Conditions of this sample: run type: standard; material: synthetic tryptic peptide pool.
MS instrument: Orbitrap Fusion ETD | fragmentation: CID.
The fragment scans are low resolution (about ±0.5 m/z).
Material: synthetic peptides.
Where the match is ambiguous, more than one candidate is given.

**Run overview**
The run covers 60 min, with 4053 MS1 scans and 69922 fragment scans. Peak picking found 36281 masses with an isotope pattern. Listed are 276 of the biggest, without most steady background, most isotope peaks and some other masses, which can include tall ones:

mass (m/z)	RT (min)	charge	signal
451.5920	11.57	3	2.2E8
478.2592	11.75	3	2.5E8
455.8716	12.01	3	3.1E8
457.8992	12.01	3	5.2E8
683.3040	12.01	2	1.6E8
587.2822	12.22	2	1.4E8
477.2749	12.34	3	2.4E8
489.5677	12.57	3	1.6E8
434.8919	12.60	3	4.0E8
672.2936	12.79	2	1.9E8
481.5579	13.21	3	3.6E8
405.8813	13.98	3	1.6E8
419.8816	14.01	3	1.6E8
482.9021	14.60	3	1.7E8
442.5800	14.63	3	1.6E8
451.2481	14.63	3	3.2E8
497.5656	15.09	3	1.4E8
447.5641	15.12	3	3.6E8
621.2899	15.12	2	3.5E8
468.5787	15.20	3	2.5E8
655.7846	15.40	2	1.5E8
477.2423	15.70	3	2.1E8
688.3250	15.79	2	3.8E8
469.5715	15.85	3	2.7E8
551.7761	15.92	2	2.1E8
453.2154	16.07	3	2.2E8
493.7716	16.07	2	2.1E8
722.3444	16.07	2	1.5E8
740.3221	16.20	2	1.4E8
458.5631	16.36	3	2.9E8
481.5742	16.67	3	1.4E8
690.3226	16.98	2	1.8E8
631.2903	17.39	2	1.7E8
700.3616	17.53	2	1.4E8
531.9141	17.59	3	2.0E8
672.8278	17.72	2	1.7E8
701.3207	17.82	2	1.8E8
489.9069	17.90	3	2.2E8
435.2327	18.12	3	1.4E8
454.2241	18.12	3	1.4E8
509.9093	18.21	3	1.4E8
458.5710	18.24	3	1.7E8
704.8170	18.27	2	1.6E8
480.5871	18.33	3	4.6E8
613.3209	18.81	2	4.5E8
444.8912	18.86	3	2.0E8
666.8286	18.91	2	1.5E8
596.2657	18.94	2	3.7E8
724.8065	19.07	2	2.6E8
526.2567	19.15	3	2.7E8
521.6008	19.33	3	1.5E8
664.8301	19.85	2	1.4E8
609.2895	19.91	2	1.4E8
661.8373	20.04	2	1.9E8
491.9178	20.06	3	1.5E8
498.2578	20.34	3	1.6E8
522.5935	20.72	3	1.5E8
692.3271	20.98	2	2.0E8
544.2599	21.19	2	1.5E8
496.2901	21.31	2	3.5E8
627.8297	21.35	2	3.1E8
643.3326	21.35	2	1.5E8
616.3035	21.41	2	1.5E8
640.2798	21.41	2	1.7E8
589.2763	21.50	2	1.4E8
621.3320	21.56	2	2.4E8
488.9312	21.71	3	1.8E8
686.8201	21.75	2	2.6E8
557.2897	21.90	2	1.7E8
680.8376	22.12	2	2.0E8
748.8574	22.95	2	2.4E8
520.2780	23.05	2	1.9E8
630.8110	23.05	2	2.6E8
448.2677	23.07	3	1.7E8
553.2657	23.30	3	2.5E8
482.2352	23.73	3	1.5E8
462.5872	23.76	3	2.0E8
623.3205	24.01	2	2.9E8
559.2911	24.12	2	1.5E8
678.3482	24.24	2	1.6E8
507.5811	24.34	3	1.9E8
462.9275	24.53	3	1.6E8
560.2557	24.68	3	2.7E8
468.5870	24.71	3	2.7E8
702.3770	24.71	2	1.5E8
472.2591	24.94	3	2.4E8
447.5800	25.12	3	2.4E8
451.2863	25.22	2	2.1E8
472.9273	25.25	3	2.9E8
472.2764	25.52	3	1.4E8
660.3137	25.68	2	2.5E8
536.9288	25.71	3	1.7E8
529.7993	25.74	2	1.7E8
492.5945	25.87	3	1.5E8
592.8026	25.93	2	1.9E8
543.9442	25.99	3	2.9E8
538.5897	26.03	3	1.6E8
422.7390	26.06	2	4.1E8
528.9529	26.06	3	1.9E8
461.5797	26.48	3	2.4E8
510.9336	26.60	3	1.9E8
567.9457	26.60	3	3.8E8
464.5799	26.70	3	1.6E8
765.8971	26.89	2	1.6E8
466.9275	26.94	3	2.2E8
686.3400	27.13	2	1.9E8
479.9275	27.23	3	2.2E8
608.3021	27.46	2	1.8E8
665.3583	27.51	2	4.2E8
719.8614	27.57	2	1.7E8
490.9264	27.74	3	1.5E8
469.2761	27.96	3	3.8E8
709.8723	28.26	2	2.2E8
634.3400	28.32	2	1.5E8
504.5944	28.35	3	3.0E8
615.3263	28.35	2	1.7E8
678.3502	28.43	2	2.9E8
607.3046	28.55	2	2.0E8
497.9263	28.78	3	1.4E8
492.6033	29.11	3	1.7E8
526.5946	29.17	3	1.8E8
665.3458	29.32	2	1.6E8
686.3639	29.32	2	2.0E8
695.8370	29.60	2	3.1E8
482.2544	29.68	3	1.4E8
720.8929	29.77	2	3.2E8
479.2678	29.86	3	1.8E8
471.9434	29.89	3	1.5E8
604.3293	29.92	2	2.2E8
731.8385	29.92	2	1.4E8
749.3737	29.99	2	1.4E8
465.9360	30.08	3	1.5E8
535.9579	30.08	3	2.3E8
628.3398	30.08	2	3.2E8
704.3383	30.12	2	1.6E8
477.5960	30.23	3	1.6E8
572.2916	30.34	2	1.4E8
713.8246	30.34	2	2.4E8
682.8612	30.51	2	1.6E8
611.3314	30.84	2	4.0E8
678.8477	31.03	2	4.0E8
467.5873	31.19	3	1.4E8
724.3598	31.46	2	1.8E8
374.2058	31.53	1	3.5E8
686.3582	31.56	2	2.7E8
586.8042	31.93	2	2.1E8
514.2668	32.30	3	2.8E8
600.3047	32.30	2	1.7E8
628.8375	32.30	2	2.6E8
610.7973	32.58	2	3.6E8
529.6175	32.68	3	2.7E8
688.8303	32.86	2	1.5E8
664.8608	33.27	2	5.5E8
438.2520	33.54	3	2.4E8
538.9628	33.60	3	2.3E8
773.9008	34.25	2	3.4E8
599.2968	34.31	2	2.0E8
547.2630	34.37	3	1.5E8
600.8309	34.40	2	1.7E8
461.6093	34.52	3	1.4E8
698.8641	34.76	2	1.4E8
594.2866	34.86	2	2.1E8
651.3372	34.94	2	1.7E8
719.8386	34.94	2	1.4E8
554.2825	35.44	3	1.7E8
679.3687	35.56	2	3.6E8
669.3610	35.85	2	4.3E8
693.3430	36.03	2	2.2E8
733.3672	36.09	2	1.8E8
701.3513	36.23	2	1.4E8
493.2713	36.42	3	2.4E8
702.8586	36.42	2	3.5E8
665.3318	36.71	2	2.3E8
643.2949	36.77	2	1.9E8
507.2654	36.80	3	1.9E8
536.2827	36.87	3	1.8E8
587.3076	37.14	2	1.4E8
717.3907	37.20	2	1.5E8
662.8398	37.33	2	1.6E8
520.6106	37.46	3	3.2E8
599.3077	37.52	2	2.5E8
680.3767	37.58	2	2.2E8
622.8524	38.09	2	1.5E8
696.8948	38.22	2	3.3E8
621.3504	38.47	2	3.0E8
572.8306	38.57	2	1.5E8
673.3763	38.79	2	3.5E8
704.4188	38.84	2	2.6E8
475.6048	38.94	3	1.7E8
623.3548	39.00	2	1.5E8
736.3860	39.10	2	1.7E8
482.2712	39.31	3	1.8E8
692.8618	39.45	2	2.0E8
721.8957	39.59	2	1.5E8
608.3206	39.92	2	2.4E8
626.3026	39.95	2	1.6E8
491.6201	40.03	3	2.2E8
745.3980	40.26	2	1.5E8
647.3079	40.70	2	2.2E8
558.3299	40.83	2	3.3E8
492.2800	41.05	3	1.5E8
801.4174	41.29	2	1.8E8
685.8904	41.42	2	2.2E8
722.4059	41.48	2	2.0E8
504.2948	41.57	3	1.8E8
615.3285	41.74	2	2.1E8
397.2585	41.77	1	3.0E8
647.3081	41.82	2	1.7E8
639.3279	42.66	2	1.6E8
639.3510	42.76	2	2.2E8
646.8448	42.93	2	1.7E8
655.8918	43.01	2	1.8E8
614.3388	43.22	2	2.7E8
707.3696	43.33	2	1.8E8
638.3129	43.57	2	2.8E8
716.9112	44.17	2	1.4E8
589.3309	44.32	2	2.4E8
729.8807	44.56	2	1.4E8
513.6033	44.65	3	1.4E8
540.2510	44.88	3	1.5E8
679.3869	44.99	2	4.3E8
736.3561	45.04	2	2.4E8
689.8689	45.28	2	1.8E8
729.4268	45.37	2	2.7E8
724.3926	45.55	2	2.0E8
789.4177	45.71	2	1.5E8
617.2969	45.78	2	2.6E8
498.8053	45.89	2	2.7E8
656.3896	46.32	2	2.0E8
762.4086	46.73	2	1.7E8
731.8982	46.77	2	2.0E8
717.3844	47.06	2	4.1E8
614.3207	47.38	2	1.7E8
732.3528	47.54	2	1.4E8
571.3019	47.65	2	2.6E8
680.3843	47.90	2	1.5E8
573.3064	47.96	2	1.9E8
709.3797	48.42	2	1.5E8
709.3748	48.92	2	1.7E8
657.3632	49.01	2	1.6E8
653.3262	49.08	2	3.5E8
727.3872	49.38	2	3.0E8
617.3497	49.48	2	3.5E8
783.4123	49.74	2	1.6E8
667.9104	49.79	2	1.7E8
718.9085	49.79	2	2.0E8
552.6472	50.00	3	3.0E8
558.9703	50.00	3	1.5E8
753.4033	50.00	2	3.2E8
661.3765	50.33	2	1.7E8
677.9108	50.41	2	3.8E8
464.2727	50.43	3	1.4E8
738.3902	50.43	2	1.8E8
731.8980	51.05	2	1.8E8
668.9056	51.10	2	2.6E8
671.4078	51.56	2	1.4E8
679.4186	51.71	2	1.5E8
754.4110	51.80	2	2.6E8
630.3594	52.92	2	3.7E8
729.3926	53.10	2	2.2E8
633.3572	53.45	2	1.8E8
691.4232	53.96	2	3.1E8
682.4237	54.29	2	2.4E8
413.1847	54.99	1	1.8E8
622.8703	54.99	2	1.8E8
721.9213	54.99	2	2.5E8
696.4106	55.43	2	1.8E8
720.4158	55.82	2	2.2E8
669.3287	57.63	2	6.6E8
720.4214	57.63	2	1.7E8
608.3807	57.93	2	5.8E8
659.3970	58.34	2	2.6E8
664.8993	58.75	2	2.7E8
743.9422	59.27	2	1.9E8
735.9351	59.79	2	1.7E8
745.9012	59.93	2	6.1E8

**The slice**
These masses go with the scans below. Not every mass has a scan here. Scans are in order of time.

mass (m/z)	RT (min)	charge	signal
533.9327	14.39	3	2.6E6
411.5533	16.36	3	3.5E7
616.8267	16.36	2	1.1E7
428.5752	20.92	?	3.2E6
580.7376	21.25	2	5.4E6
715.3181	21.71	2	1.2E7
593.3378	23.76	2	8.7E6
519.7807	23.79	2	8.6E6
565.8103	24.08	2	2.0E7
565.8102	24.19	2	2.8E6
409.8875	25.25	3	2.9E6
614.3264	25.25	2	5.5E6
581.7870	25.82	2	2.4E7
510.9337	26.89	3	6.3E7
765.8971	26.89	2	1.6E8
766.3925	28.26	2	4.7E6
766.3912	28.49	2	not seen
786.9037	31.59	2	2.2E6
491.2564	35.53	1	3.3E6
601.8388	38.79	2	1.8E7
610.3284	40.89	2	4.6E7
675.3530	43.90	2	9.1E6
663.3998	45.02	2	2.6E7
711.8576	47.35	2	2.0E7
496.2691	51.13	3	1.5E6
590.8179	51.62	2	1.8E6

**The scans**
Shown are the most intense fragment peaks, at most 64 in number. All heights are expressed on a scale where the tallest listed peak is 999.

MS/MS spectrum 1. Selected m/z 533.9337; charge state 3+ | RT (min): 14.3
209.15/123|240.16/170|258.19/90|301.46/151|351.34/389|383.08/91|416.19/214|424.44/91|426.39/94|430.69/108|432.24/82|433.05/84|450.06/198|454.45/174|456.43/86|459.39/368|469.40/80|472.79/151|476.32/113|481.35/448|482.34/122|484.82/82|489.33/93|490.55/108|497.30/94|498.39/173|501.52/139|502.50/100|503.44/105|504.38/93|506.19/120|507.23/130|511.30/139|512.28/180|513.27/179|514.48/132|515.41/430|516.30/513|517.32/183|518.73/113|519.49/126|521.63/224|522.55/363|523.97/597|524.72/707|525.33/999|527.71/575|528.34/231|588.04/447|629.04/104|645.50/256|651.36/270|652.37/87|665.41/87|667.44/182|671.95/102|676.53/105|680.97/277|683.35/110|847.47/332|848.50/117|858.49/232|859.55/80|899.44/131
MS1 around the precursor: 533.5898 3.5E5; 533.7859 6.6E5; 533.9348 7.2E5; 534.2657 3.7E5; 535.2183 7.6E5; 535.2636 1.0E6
Matched peaks: 240.16 = b2; 351.34 = y6^2; 459.39 = y8^2; 497.30 = y4-H2O or y13^3; 515.41 = y4; 523.97 = y9^2; 588.04 = y10^2; 645.50 = y11^2; 680.97 = y12^2; 683.35 = b6; 899.44 = b8
What it could be:
1. [Gln->pyro-Glu]-QQADKESEVSPSRR | 0.99

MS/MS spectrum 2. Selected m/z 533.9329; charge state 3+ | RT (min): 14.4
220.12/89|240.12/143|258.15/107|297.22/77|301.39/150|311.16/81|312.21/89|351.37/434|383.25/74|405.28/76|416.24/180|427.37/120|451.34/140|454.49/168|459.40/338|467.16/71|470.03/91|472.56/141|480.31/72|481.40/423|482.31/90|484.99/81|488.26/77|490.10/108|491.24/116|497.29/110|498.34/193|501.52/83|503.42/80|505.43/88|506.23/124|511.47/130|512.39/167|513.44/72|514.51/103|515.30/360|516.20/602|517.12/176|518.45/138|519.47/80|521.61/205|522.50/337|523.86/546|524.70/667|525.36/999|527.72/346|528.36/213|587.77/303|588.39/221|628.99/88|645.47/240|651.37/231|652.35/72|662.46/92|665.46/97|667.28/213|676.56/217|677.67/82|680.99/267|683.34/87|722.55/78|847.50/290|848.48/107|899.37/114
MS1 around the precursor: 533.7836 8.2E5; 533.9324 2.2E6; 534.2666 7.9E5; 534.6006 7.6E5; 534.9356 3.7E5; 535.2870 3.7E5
The same precursor as scan 1 and at about the same time. Shared peaks include that scan's b8, y4, y6^2, y8^2, y9^2, y10^2, y11^2 and y12^2.
Matched peaks: 240.12 = b2; 311.16 = b3; 351.37 = y6^2; 459.40 = y8^2; 497.29 = y4-H2O or y13^3; 515.30 = y4; 523.86 = y9^2; 587.77 = y10^2; 645.47 = y11^2; 680.99 = y12^2; 683.34 = b6; 899.37 = b8
What it could be:
1. [Gln->pyro-Glu]-QQADKESEVSPSRR | 0.99

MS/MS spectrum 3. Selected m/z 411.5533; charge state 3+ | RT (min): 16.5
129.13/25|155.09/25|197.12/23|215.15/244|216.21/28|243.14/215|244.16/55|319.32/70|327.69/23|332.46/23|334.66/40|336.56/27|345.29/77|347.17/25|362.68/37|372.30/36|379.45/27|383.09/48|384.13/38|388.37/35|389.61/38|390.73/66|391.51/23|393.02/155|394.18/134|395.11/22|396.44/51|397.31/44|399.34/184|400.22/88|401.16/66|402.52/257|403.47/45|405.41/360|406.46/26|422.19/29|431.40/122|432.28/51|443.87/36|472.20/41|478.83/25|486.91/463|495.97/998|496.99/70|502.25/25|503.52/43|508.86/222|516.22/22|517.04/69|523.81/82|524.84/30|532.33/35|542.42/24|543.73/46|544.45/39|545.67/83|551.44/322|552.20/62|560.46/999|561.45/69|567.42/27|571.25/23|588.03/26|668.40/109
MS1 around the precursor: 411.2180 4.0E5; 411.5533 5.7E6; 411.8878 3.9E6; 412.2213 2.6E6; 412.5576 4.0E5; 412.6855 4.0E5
Matched peaks: 215.15 = a2 or b4^2; 243.14 = b2; 319.32 = y3; 372.30 = b3; 431.40 = y8^2; 486.91 = y9-H2O^2; 495.97 = y9^2; 551.44 = y10-H2O^2; 560.46 = y10^2
What it could be:
1. IEEGDKEIATK | 0.99

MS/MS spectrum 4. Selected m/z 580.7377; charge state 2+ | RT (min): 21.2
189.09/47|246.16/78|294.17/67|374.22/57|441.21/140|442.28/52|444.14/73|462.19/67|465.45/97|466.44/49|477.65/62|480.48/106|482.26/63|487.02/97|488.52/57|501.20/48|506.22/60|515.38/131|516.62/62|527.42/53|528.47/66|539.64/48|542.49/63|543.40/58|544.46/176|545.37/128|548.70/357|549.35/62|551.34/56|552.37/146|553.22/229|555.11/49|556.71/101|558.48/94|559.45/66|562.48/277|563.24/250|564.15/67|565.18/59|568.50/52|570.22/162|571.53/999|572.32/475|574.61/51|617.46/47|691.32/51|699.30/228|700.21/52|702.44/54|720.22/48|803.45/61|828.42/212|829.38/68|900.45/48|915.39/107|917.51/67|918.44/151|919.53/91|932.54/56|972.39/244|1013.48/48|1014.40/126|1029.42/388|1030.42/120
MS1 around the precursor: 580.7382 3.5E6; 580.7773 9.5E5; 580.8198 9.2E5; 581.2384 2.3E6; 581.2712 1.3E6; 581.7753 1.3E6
Matched peaks: 189.09 = b2; 246.16 = b3; 294.17 = y2; 441.21 = y3; 442.28 = y3+i; 444.14 = b5-H2O; 462.19 = b5; 487.02 = y8^2; 515.38 = y9^2; 553.22 = y4-NH3; 570.22 = y4; 571.53 = p-H2O^2; 699.30 = y5; 700.21 = y5+i; 720.22 = b7; 828.42 = y6; 829.38 = y6+i; 915.39 = y7; 972.39 = y8; 1014.40 = b9; 1029.42 = y9; 1030.42 = y9+i
What it could be:
1. MGGSEEEFM[Oxidation]K | 0.99

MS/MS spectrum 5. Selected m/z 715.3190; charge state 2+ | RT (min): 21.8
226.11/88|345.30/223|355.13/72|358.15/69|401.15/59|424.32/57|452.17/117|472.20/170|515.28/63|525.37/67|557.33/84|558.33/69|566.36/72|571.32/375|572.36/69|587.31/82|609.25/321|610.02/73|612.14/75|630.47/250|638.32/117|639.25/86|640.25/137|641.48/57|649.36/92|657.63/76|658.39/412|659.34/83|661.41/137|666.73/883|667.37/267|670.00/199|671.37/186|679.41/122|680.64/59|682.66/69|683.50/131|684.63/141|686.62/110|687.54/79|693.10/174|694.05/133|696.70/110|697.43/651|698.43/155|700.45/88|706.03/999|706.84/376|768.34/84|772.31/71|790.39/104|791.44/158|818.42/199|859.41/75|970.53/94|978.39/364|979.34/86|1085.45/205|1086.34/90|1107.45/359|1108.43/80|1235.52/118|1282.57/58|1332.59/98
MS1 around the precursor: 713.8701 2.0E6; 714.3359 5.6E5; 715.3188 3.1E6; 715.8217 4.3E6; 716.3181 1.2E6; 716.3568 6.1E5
Matched peaks: 345.30 = y3; 424.32 = a4; 452.17 = b4; 571.32 = y5; 572.36 = y5+i; 609.25 = y10-H2O^2; 612.14 = b5; 658.39 = y6; 659.34 = y6+i; 666.73 = y11^2; 706.03 = p-H2O^2; 772.31 = b6; 818.42 = y7; 859.41 = b7; 978.39 = y8; 979.34 = y8+i; 1085.45 = b9; 1086.34 = b9+i; 1107.45 = y9; 1108.43 = y9+i; 1235.52 = y10; 1332.59 = y11
What it could be:
1. PPQEC[Carbamidomethyl]C[Carbamidomethyl]SPELGR | 0.99

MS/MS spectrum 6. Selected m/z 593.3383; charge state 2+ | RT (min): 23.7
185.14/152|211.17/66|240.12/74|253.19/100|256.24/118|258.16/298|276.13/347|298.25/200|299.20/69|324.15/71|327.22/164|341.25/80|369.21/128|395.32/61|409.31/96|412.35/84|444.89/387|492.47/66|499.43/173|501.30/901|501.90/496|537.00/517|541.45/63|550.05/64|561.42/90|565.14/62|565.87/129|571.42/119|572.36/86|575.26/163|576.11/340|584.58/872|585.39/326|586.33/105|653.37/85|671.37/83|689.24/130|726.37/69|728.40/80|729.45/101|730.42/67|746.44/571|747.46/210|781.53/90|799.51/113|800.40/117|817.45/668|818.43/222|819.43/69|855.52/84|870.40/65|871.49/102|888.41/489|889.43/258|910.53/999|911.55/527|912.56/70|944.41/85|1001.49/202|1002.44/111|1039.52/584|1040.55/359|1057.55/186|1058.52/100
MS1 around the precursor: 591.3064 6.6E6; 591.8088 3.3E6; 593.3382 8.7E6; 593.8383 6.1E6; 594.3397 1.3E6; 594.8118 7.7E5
Matched peaks: 185.14 = b2; 258.16 = y2-H2O; 276.13 = y2; 298.25 = b3; 327.22 = b7^2; 341.25 = a4; 369.21 = b4; 409.31 = y7^2; 444.89 = y8^2; 492.47 = y9-H2O^2; 501.30 = y9^2; 537.00 = y10^2; 584.58 = p-H2O^2; 653.37 = b7; 671.37 = y5-H2O; 689.24 = y5; 728.40 = y6-H2O; 746.44 = y6; 747.46 = y6+i; 781.53 = b8; 800.40 = y7-NH3; 817.45 = y7; 818.43 = y7+i; 870.40 = y8-H2O; 888.41 = y8; 889.43 = y8+i; 910.53 = b9; 911.55 = b9+i; 1001.49 = y9; 1002.44 = y9+i; 1039.52 = b10; 1040.55 = b10+i
What it could be:
1. LALAAGRQEEK | 0.99

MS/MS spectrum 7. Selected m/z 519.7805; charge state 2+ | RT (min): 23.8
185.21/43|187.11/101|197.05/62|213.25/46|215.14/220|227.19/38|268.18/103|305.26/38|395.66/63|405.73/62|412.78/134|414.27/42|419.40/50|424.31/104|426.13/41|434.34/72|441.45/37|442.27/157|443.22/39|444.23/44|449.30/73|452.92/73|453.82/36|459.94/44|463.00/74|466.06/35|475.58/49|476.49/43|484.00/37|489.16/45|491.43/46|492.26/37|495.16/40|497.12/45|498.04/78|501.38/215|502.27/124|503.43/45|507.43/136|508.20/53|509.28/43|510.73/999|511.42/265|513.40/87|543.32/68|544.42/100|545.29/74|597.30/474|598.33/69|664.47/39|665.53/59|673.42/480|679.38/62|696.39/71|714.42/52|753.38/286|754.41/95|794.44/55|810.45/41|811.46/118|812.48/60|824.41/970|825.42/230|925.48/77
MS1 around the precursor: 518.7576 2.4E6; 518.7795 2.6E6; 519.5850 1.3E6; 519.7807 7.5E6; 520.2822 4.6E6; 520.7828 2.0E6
Matched peaks: 187.11 = a2; 197.05 = b2-H2O; 215.14 = b2; 268.18 = b3-H2O; 305.26 = y3; 412.78 = y8^2; 414.27 = a5; 424.31 = b5-H2O; 434.34 = y4; 442.27 = b5; 443.22 = b5+i; 510.73 = p-H2O^2; 597.30 = y5; 598.33 = y5+i; 679.38 = y6-NH3; 696.39 = y6; 753.38 = y7; 754.41 = y7+i; 824.41 = y8; 825.42 = y8+i; 925.48 = y9
What it could be:
1. LTAGVYESAK | 0.99

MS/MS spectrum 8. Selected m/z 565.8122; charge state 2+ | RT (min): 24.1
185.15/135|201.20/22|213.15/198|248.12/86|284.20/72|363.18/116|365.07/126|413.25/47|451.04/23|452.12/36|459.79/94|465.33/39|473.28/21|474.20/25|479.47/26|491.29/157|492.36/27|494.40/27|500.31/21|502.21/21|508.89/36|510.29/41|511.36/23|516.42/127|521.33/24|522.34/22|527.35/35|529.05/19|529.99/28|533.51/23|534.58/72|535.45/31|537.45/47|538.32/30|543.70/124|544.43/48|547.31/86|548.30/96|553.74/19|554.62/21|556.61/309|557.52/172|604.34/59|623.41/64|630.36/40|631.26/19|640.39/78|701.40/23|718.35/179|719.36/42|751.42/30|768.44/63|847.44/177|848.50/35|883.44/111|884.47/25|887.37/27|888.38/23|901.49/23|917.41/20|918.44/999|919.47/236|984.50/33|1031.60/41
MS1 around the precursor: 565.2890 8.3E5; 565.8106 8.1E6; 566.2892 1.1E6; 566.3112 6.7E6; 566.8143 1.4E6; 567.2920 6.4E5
Matched peaks: 185.15 = a2; 213.15 = b2; 248.12 = y2; 284.20 = b3; 363.18 = y3; 413.25 = b4; 459.79 = y8^2; 473.28 = y4-H2O; 474.20 = y4-NH3; 491.29 = y4; 492.36 = y4+i; 510.29 = b5-NH3; 516.42 = y9^2; 527.35 = b5; 556.61 = p-H2O^2; 604.34 = y5; 623.41 = b6-NH3; 640.39 = b6; 701.40 = y6-NH3; 718.35 = y6; 719.36 = y6+i; 751.42 = b7-NH3; 768.44 = b7; 847.44 = y7; 848.50 = y7+i; 883.44 = b8; 884.47 = b8+i; 901.49 = y8-NH3; 918.44 = y8; 919.47 = y8+i; 984.50 = b9; 1031.60 = y9
What it could be:
1. VLAENIQDTK | 0.99

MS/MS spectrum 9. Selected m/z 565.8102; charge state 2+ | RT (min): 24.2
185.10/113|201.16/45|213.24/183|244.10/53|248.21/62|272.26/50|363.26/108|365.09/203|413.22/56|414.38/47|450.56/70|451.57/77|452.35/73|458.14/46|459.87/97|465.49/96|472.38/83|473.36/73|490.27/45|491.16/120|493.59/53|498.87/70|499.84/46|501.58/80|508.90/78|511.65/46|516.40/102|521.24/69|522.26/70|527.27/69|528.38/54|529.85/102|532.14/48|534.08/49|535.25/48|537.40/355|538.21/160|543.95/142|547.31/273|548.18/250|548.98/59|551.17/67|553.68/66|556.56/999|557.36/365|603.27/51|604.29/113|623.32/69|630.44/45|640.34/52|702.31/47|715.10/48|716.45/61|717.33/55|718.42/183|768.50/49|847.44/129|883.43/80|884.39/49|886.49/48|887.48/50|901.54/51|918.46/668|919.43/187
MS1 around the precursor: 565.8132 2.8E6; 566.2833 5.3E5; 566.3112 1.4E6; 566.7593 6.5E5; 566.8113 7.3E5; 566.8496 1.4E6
Same precursor as scan 8 and at about the same time. Recurring here: that scan's y3, y4, y5, y6, y7, y8, y8^2 and y9^2.
Matched peaks: 185.10 = a2; 213.24 = b2; 248.21 = y2; 363.26 = y3; 413.22 = b4; 459.87 = y8^2; 491.16 = y4; 516.40 = y9^2; 527.27 = b5; 556.56 = p-H2O^2; 604.29 = y5; 623.32 = b6-NH3; 640.34 = b6; 718.42 = y6; 768.50 = b7; 847.44 = y7; 883.43 = b8; 884.39 = b8+i; 918.46 = y8; 919.43 = y8+i
What it could be:
1. VLAENIQDTK | 0.99

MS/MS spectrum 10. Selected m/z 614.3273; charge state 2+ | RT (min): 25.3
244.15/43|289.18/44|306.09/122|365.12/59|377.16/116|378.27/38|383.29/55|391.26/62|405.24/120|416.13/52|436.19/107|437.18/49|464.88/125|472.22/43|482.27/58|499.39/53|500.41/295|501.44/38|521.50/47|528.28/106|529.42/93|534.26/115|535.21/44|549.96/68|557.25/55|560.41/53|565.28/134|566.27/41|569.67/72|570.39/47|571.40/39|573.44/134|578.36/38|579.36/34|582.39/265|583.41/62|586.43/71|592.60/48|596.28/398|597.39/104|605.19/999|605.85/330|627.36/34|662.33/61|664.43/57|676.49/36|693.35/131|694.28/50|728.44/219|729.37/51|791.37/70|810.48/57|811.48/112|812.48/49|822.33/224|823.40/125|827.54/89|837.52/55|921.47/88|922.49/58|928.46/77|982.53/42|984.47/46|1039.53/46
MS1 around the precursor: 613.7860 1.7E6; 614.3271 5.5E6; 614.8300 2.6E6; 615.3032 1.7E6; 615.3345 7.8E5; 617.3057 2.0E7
Matched peaks: 244.15 = y2; 383.29 = b4-H2O; 391.26 = y3; 405.24 = y7-H2O^2; 464.88 = y8^2; 482.27 = b5-H2O; 500.41 = b5; 501.44 = b5+i; 528.28 = y4; 549.96 = y10^2; 605.19 = p-H2O^2; 627.36 = y5; 728.44 = y6; 729.37 = y6+i; 810.48 = y7-NH3; 827.54 = y7; 837.52 = b8; 928.46 = y8; 984.47 = b9
What it could be:
1. EGITVTVHM[Oxidation]PK | 0.99

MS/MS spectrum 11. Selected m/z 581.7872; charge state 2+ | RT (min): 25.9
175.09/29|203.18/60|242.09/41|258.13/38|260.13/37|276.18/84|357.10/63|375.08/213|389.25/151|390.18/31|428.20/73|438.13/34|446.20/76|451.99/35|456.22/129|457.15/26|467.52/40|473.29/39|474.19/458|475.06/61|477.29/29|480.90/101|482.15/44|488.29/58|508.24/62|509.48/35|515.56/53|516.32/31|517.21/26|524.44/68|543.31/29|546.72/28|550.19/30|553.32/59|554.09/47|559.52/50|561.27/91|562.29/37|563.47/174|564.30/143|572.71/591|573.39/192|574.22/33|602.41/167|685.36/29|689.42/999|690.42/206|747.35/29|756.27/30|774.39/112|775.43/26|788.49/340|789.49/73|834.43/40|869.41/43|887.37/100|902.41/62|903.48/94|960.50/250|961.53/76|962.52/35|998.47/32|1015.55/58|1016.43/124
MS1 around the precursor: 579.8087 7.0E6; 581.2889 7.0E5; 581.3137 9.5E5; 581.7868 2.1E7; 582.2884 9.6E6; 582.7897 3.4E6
Matched peaks: 175.09 = a2; 203.18 = b2; 242.09 = b3-H2O; 258.13 = y2-H2O; 260.13 = b3; 276.18 = y2; 357.10 = b4-H2O; 375.08 = b4; 389.25 = y3; 390.18 = y3+i; 446.20 = a5; 456.22 = b5-H2O; 457.15 = b5-H2O+i; 474.19 = b5; 475.06 = b5+i; 480.90 = y9^2; 488.29 = y4; 543.31 = b6-H2O; 561.27 = b6; 562.29 = b6+i; 572.71 = p-H2O^2; 602.41 = y5; 689.42 = y6; 690.42 = y6+i; 756.27 = b8-H2O; 774.39 = b8; 775.43 = b8+i; 788.49 = y7; 789.49 = y7+i; 869.41 = b9-H2O; 887.37 = b9; 903.48 = y8; 960.50 = y9; 961.53 = y9+i; 998.47 = b10-H2O; 1016.43 = b10
What it could be:
1. DSGDVSNVIEK | 0.99

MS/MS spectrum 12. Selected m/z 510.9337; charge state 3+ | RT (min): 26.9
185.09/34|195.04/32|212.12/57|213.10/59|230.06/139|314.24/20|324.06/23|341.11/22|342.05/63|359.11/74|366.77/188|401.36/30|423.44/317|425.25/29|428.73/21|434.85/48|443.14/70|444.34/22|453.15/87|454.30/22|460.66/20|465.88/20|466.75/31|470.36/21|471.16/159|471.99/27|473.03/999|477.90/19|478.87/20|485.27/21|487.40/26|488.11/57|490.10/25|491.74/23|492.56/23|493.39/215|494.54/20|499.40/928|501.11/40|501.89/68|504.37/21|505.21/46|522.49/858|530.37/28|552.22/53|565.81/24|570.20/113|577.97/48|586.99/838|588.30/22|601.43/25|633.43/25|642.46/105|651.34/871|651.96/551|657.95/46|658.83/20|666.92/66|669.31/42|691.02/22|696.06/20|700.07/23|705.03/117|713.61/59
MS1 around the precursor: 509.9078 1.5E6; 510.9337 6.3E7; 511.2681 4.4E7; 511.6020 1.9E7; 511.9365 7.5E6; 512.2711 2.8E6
Matched peaks: 230.06 = b2; 359.11 = b3; 366.77 = y6^2; 423.44 = y7^2; 471.16 = b4-NH3; 471.99 = b4-NH3+i; 473.03 = y8^2; 488.11 = b4; 499.40 = b9-H2O^2; 522.49 = y9^2; 570.20 = b5-NH3; 586.99 = y10^2; 642.46 = y11-H2O^2; 651.34 = y11^2
What it could be:
1. DNEEVVLSENKVR | 0.99

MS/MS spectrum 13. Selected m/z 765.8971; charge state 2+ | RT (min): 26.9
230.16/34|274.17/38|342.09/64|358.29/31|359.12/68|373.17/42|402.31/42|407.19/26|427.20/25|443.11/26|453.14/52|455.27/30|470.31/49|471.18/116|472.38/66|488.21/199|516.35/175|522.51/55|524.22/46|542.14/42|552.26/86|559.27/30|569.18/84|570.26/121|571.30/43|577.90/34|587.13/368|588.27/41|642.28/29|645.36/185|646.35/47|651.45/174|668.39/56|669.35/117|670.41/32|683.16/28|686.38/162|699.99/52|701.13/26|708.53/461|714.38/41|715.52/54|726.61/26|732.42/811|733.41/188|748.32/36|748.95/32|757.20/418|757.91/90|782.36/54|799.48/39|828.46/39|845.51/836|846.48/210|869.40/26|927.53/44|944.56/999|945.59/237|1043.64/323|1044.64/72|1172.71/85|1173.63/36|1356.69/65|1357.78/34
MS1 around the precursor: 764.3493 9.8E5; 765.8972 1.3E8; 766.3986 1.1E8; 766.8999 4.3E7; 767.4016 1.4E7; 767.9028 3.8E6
The same neutral mass as scan 12, in a different charge state and at about the same time. The peaks in common include scan 12's b2, b3, b4, y9^2 and y11^2.
Matched peaks: 230.16 = b2; 274.17 = y2; 342.09 = b3-NH3; 359.12 = b3; 402.31 = y3; 470.31 = b4-H2O; 471.18 = b4-NH3; 488.21 = b4; 516.35 = y4; 522.51 = y9^2; 559.27 = a5; 569.18 = b5-H2O; 570.26 = b5-NH3; 571.30 = b5-NH3+i; 587.13 = b5 or y10^2; 645.36 = y5; 646.35 = y5+i; 651.45 = y11^2; 668.39 = b6-H2O; 669.35 = b6-NH3; 670.41 = b6-NH3+i; 686.38 = b6; 708.53 = y12^2; 714.38 = y6-H2O; 732.42 = y6; 733.41 = y6+i; 757.20 = p-H2O^2; 782.36 = b7-NH3; 799.48 = b7; 828.46 = y7-NH3; 845.51 = y7; 846.48 = y7+i; 869.40 = b8-NH3; 927.53 = y8-NH3; 944.56 = y8; 945.59 = y8+i; 1043.64 = y9; 1044.64 = y9+i; 1172.71 = y10; 1173.63 = y10+i; 1356.69 = b12; 1357.78 = b12+i
What it could be:
1. DNEEVVLSENKVR | 0.99

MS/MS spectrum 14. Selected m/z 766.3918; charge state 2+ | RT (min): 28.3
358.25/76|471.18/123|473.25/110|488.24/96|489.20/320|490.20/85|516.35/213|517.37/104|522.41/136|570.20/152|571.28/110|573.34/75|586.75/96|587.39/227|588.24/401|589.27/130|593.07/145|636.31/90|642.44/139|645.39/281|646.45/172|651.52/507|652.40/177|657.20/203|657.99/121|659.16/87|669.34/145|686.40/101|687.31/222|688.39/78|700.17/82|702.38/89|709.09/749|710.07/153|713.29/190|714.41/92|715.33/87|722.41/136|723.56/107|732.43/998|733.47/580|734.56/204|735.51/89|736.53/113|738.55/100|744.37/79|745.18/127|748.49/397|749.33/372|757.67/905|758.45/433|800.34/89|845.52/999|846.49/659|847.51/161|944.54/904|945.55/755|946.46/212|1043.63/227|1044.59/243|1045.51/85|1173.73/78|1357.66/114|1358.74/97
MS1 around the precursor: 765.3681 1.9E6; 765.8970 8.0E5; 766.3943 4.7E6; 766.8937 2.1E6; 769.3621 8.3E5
Compared with scan 13, this peptide measures about 0.99 Da heavier. The peaks in common include scan 13's y4, y5, y6, y7, y8, y9, y9^2 and y11^2.
Matched peaks: 471.18 = b4-H2O; 489.20 = b4; 490.20 = b4+i; 516.35 = y4; 522.41 = y9^2; 570.20 = b5-H2O; 588.24 = b5; 589.27 = b5+i; 645.39 = y5; 651.52 = y11^2; 669.34 = b6-H2O; 687.31 = b6; 688.39 = b6+i; 709.09 = y12^2; 732.43 = y6; 733.47 = y6+i; 757.67 = p-H2O^2; 800.34 = b7; 845.52 = y7; 846.49 = y7+i; 944.54 = y8; 1043.63 = y9; 1357.66 = b12; 1358.74 = b12+i
What it could be:
1. DN[Deamidated]EEVVLSENKVR | 0.95

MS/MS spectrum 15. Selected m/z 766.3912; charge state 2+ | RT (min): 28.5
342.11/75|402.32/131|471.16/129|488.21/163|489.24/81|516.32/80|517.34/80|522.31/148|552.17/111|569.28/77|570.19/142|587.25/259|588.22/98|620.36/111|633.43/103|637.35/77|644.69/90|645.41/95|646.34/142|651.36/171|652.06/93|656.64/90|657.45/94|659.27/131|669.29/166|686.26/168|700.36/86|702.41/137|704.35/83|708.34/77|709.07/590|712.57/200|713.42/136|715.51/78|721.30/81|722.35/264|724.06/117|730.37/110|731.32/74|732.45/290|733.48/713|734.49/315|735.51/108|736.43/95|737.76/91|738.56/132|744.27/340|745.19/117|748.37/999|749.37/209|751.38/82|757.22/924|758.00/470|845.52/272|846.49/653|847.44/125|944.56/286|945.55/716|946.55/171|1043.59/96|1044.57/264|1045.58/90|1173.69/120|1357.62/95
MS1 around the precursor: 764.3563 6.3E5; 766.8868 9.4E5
Relative to scan 13, this peptide measures about 0.99 Da heavier. Recurring here: that scan's b4, b6 and y3.
Matched peaks: 342.11 = b3-NH3; 402.32 = y3; 471.16 = b4-NH3; 488.21 = b4; 517.34 = y4; 569.28 = b5-H2O; 570.19 = b5-NH3; 587.25 = b5; 588.22 = b5+i; 646.34 = y5; 652.06 = y11^2; 669.29 = b6-NH3; 686.26 = b6; 709.07 = y12^2; 715.51 = y6-H2O; 733.48 = y6; 734.49 = y6+i; 757.22 = p-H2O^2; 846.49 = y7; 847.44 = y7+i; 945.55 = y8; 946.55 = y8+i; 1044.57 = y9; 1045.58 = y9+i; 1173.69 = y10; 1357.62 = b12
What it could be:
1. DNEEVVLSEN[Deamidated]KVR | 0.95

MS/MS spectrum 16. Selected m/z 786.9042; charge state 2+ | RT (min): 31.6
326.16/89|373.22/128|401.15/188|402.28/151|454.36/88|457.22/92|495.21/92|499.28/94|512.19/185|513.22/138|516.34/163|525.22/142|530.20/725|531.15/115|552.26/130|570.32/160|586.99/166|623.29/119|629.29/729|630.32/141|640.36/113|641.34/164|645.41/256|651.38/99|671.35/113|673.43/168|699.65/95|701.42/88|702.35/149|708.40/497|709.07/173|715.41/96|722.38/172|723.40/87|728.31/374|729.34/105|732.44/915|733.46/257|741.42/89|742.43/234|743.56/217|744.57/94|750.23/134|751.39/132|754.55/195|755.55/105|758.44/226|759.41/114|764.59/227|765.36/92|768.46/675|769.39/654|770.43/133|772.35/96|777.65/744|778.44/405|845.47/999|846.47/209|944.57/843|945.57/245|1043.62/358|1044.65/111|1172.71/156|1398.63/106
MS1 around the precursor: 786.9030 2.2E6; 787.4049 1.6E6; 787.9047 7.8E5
Relative to scan 13, the neutral mass is about 42.01 Da heavier. The peaks in common include scan 13's y5, y6, y7, y8, y9, y10, y11^2 and y12^2. Moved by the same mass: scan 13's b3 to 401.15, b4 to 530.20, b6 to 728.31, b12 to 1398.63.
Matched peaks: 373.22 = a3; 401.15 = b3; 402.28 = y3; 499.28 = y4-NH3; 512.19 = b4-H2O; 516.34 = y4; 530.20 = b4; 531.15 = b4+i; 586.99 = y10^2; 629.29 = b5; 630.32 = b5+i; 645.41 = y5; 651.38 = y11^2; 708.40 = y12^2; 715.41 = y6-NH3; 728.31 = b6; 729.34 = b6+i; 732.44 = y6; 733.46 = y6+i; 777.65 = p-H2O^2; 845.47 = y7; 846.47 = y7+i; 944.57 = y8; 945.57 = y8+i; 1043.62 = y9; 1044.65 = y9+i; 1172.71 = y10; 1398.63 = b12
What it could be:
1. [Acetyl]-DNEEVVLSENKVR | 0.85
2. other | 0.15

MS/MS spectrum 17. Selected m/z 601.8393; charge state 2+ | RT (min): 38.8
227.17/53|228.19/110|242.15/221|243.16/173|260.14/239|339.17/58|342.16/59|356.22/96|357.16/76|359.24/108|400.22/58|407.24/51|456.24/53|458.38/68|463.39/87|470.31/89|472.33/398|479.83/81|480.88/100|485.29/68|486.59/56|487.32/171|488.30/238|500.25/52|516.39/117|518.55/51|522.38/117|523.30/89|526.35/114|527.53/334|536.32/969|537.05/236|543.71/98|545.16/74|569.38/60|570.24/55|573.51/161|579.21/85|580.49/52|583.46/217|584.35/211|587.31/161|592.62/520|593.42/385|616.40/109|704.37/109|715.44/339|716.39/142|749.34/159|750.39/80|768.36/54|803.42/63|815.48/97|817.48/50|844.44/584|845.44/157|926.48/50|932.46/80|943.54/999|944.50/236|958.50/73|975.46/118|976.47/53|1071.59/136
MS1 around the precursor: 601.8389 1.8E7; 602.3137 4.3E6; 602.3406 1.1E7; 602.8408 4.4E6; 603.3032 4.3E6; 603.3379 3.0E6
Matched peaks: 242.15 = b2; 260.14 = y2; 342.16 = y3-NH3; 359.24 = y3; 400.22 = b4; 470.31 = b5-NH3 or y4-H2O; 472.33 = b9^2; 487.32 = b5; 488.30 = y4; 536.32 = b10^2; 569.38 = y5-H2O; 587.31 = y5; 592.62 = p-H2O^2; 616.40 = b6; 715.44 = b7; 716.39 = y6; 803.42 = y7; 844.44 = b8; 845.44 = b8+i; 926.48 = b9-NH3; 943.54 = b9; 1071.59 = b10
What it could be:
1. KLSASEVEVQL | 0.99

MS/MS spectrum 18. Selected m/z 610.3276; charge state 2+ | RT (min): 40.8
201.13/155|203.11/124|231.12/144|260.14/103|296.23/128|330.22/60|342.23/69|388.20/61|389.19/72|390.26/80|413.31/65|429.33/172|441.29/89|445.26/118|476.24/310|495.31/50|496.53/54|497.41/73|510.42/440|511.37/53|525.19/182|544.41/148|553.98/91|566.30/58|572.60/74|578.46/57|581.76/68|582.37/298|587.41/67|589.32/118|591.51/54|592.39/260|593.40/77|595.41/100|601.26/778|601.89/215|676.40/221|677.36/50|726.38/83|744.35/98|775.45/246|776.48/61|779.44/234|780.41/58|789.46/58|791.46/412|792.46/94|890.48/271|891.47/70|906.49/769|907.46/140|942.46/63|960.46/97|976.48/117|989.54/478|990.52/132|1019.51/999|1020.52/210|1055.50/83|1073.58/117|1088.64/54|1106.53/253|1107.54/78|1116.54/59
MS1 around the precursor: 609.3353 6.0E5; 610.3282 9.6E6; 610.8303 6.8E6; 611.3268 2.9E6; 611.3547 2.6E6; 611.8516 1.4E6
Matched peaks: 201.13 = b2; 260.14 = y2; 296.23 = b3-H2O; 389.19 = y3; 429.33 = b4; 476.24 = y4; 510.42 = y9^2; 544.41 = b5; 553.98 = y10^2; 589.32 = y5; 601.26 = p-H2O^2; 676.40 = y6; 677.36 = y6+i; 726.38 = b7-H2O; 744.35 = b7; 791.46 = y7; 792.46 = y7+i; 906.49 = y8; 907.46 = y8+i; 942.46 = b9-H2O; 960.46 = b9; 1019.51 = y9; 1020.52 = y9+i; 1055.50 = b10-H2O; 1073.58 = b10; 1088.64 = y10-H2O; 1106.53 = y10; 1107.54 = y10+i
What it could be:
1. LSLDDSISEIK | 0.99

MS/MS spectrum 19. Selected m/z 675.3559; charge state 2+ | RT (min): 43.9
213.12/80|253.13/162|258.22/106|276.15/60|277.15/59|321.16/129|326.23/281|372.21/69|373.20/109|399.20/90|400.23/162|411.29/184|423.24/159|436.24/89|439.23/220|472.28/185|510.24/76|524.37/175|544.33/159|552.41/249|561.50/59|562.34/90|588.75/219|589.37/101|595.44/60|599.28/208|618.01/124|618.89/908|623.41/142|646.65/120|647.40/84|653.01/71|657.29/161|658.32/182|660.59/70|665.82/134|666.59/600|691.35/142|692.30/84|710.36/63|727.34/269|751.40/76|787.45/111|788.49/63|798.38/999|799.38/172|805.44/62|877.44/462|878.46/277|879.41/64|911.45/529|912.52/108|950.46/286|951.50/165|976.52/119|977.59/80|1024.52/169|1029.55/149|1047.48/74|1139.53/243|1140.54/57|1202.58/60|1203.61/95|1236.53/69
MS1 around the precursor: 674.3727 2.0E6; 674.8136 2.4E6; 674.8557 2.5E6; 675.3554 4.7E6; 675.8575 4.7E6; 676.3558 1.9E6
Matched peaks: 321.16 = y3; 326.23 = b3; 411.29 = a4; 436.24 = y4; 439.23 = b4; 524.37 = a5; 552.41 = b5; 595.44 = a6; 599.28 = y5; 618.89 = y11^2; 623.41 = b6; 666.59 = p-H2O^2; 710.36 = y6-NH3; 727.34 = y6; 751.40 = b7; 798.38 = y7; 799.38 = y7+i; 911.45 = y8; 912.52 = y8+i; 1024.52 = y9; 1029.55 = b9; 1139.53 = y10; 1140.54 = y10+i; 1203.61 = b11; 1236.53 = y11
What it could be:
1. LPDLLAQYDSSK | 0.99

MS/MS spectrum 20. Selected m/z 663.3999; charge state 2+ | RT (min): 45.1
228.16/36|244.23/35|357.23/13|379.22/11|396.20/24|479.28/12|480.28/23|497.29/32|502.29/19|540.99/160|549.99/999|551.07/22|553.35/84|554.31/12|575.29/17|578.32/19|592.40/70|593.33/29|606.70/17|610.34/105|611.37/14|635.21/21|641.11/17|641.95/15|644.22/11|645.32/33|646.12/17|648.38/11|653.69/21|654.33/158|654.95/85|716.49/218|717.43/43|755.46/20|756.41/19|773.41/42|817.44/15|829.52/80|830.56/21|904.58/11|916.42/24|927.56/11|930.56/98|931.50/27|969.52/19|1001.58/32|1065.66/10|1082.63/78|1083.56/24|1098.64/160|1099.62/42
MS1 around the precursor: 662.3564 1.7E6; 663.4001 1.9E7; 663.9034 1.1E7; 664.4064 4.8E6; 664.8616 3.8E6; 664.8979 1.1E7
Matched peaks: 228.16 = b2; 244.23 = y2; 357.23 = y3; 396.20 = b4; 480.28 = b5-NH3; 497.29 = b5; 540.99 = y10-H2O^2; 549.99 = y10^2; 553.35 = y5; 554.31 = y5+i; 592.40 = b6-H2O; 610.34 = b6; 611.37 = b6+i; 654.33 = p-H2O^2; 716.49 = y6; 717.43 = y6+i; 773.41 = b7; 829.52 = y7; 830.56 = y7+i; 930.56 = y8; 931.50 = y8+i; 969.52 = b9; 1001.58 = y9; 1082.63 = b10; 1083.56 = b10+i; 1098.64 = y10; 1099.62 = y10+i
What it could be:
1. LNPATIYPVLPK | 0.99

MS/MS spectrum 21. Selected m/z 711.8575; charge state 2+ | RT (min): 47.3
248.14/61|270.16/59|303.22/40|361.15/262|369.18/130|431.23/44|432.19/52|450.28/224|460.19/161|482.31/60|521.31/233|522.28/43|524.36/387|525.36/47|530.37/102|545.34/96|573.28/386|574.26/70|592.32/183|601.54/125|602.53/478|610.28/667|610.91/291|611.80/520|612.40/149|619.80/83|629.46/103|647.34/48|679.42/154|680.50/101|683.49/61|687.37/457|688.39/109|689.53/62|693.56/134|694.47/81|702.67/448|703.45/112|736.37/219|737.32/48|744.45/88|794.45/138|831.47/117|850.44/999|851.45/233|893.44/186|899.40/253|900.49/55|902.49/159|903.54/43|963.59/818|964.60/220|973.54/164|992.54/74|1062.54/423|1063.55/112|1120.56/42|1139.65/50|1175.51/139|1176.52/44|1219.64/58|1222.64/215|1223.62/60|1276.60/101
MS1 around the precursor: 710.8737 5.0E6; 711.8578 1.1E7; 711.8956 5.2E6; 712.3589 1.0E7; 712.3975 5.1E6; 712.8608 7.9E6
Matched peaks: 248.14 = y2; 361.15 = b3; 432.19 = a4; 460.19 = b4; 482.31 = y7^2; 524.36 = y4; 525.36 = y4+i; 573.28 = b5; 574.26 = b5+i; 611.80 = y9^2; 687.37 = y5; 688.39 = y5+i; 702.67 = p-H2O^2; 736.37 = b6; 737.32 = b6+i; 850.44 = y6; 851.45 = y6+i; 899.40 = b7; 900.49 = b7+i; 963.59 = y7; 964.60 = y7+i; 1062.54 = y8; 1063.55 = y8+i; 1175.51 = b9; 1176.52 = b9+i; 1222.64 = y9; 1223.62 = y9+i; 1276.60 = b10
What it could be:
1. AEC[Carbamidomethyl]VLYYYLTK | 0.99

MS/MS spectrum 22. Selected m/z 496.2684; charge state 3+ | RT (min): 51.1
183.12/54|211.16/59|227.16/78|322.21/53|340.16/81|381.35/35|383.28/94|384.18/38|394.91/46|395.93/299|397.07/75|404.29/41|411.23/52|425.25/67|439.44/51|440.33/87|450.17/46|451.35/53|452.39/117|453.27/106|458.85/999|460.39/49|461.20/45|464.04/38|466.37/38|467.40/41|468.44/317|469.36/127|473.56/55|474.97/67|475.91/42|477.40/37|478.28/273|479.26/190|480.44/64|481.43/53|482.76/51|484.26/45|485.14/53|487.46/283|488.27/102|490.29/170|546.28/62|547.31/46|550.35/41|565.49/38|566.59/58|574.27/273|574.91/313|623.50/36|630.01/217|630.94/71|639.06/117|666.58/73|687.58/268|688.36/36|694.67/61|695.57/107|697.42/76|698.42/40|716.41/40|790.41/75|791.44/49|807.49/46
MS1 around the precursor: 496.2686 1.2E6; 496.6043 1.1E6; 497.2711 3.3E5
Matched peaks: 183.12 = a2; 211.16 = b2; 340.16 = b3; 383.28 = y9^3; 395.93 = y6^2; 458.85 = y11^3; 490.29 = p-H2O^3; 546.28 = y4; 550.35 = b5; 574.27 = y9^2 or b10-H2O^2; 630.01 = y10-H2O^2; 639.06 = y10^2; 687.58 = y11^2; 697.42 = b6; 698.42 = b6+i; 790.41 = y6; 791.44 = y6+i
What it could be:
1. LPEPLFPFSHFR | 0.99

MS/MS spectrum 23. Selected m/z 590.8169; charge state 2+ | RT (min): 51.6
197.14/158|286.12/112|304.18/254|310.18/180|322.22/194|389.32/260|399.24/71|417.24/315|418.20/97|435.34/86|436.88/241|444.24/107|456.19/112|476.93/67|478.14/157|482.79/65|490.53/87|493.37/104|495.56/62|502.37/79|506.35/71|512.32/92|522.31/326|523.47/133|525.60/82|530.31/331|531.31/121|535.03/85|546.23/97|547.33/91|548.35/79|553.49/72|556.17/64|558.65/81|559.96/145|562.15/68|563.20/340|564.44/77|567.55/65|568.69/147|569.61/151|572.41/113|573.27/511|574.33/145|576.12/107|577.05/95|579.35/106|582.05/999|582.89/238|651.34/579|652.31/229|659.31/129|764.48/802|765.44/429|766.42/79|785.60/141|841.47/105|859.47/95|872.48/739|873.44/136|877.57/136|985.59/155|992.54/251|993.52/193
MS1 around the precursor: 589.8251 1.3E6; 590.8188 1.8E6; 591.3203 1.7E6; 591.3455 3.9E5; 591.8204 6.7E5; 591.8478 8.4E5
Matched peaks: 286.12 = b3-H2O; 304.18 = b3; 322.22 = y2; 389.32 = a4; 399.24 = b4-H2O; 417.24 = b4; 418.20 = b4+i; 435.34 = y3; 502.37 = a5; 512.32 = b5-H2O; 522.31 = y4; 523.47 = y4+i; 530.31 = b5; 531.31 = b5+i; 582.05 = p-H2O^2; 651.34 = y5; 652.31 = y5+i; 659.31 = b6; 764.48 = y6; 765.44 = y6+i; 841.47 = b8-H2O; 859.47 = b8; 877.57 = y7; 992.54 = y8; 993.52 = y8+i
What it could be:
1. TSDIIESIFR | 0.99

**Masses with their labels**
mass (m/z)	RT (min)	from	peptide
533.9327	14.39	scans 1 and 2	[Gln->pyro-Glu]-QQADKESEVSPSRR
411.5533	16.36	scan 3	IEEGDKEIATK
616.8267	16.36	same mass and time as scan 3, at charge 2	IEEGDKEIATK
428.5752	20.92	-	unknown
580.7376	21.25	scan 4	MGGSEEEFM[Oxidation]K
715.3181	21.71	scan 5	PPQEC[Carbamidomethyl]C[Carbamidomethyl]SPELGR
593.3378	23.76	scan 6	LALAAGRQEEK
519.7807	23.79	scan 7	LTAGVYESAK
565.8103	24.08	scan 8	VLAENIQDTK
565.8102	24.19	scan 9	VLAENIQDTK
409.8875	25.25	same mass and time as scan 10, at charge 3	EGITVTVHM[Oxidation]PK
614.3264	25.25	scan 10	EGITVTVHM[Oxidation]PK
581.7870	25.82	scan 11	DSGDVSNVIEK
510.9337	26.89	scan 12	DNEEVVLSENKVR
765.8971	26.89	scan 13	DNEEVVLSENKVR
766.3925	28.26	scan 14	DN[Deamidated]EEVVLSENKVR
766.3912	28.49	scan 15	DNEEVVLSEN[Deamidated]KVR
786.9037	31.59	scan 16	[Acetyl]-DNEEVVLSENKVR
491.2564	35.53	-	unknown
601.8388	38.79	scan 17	KLSASEVEVQL
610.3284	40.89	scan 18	LSLDDSISEIK
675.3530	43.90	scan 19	LPDLLAQYDSSK
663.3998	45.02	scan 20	LNPATIYPVLPK
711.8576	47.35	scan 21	AEC[Carbamidomethyl]VLYYYLTK
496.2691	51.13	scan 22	LPEPLFPFSHFR
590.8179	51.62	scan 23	TSDIIESIFR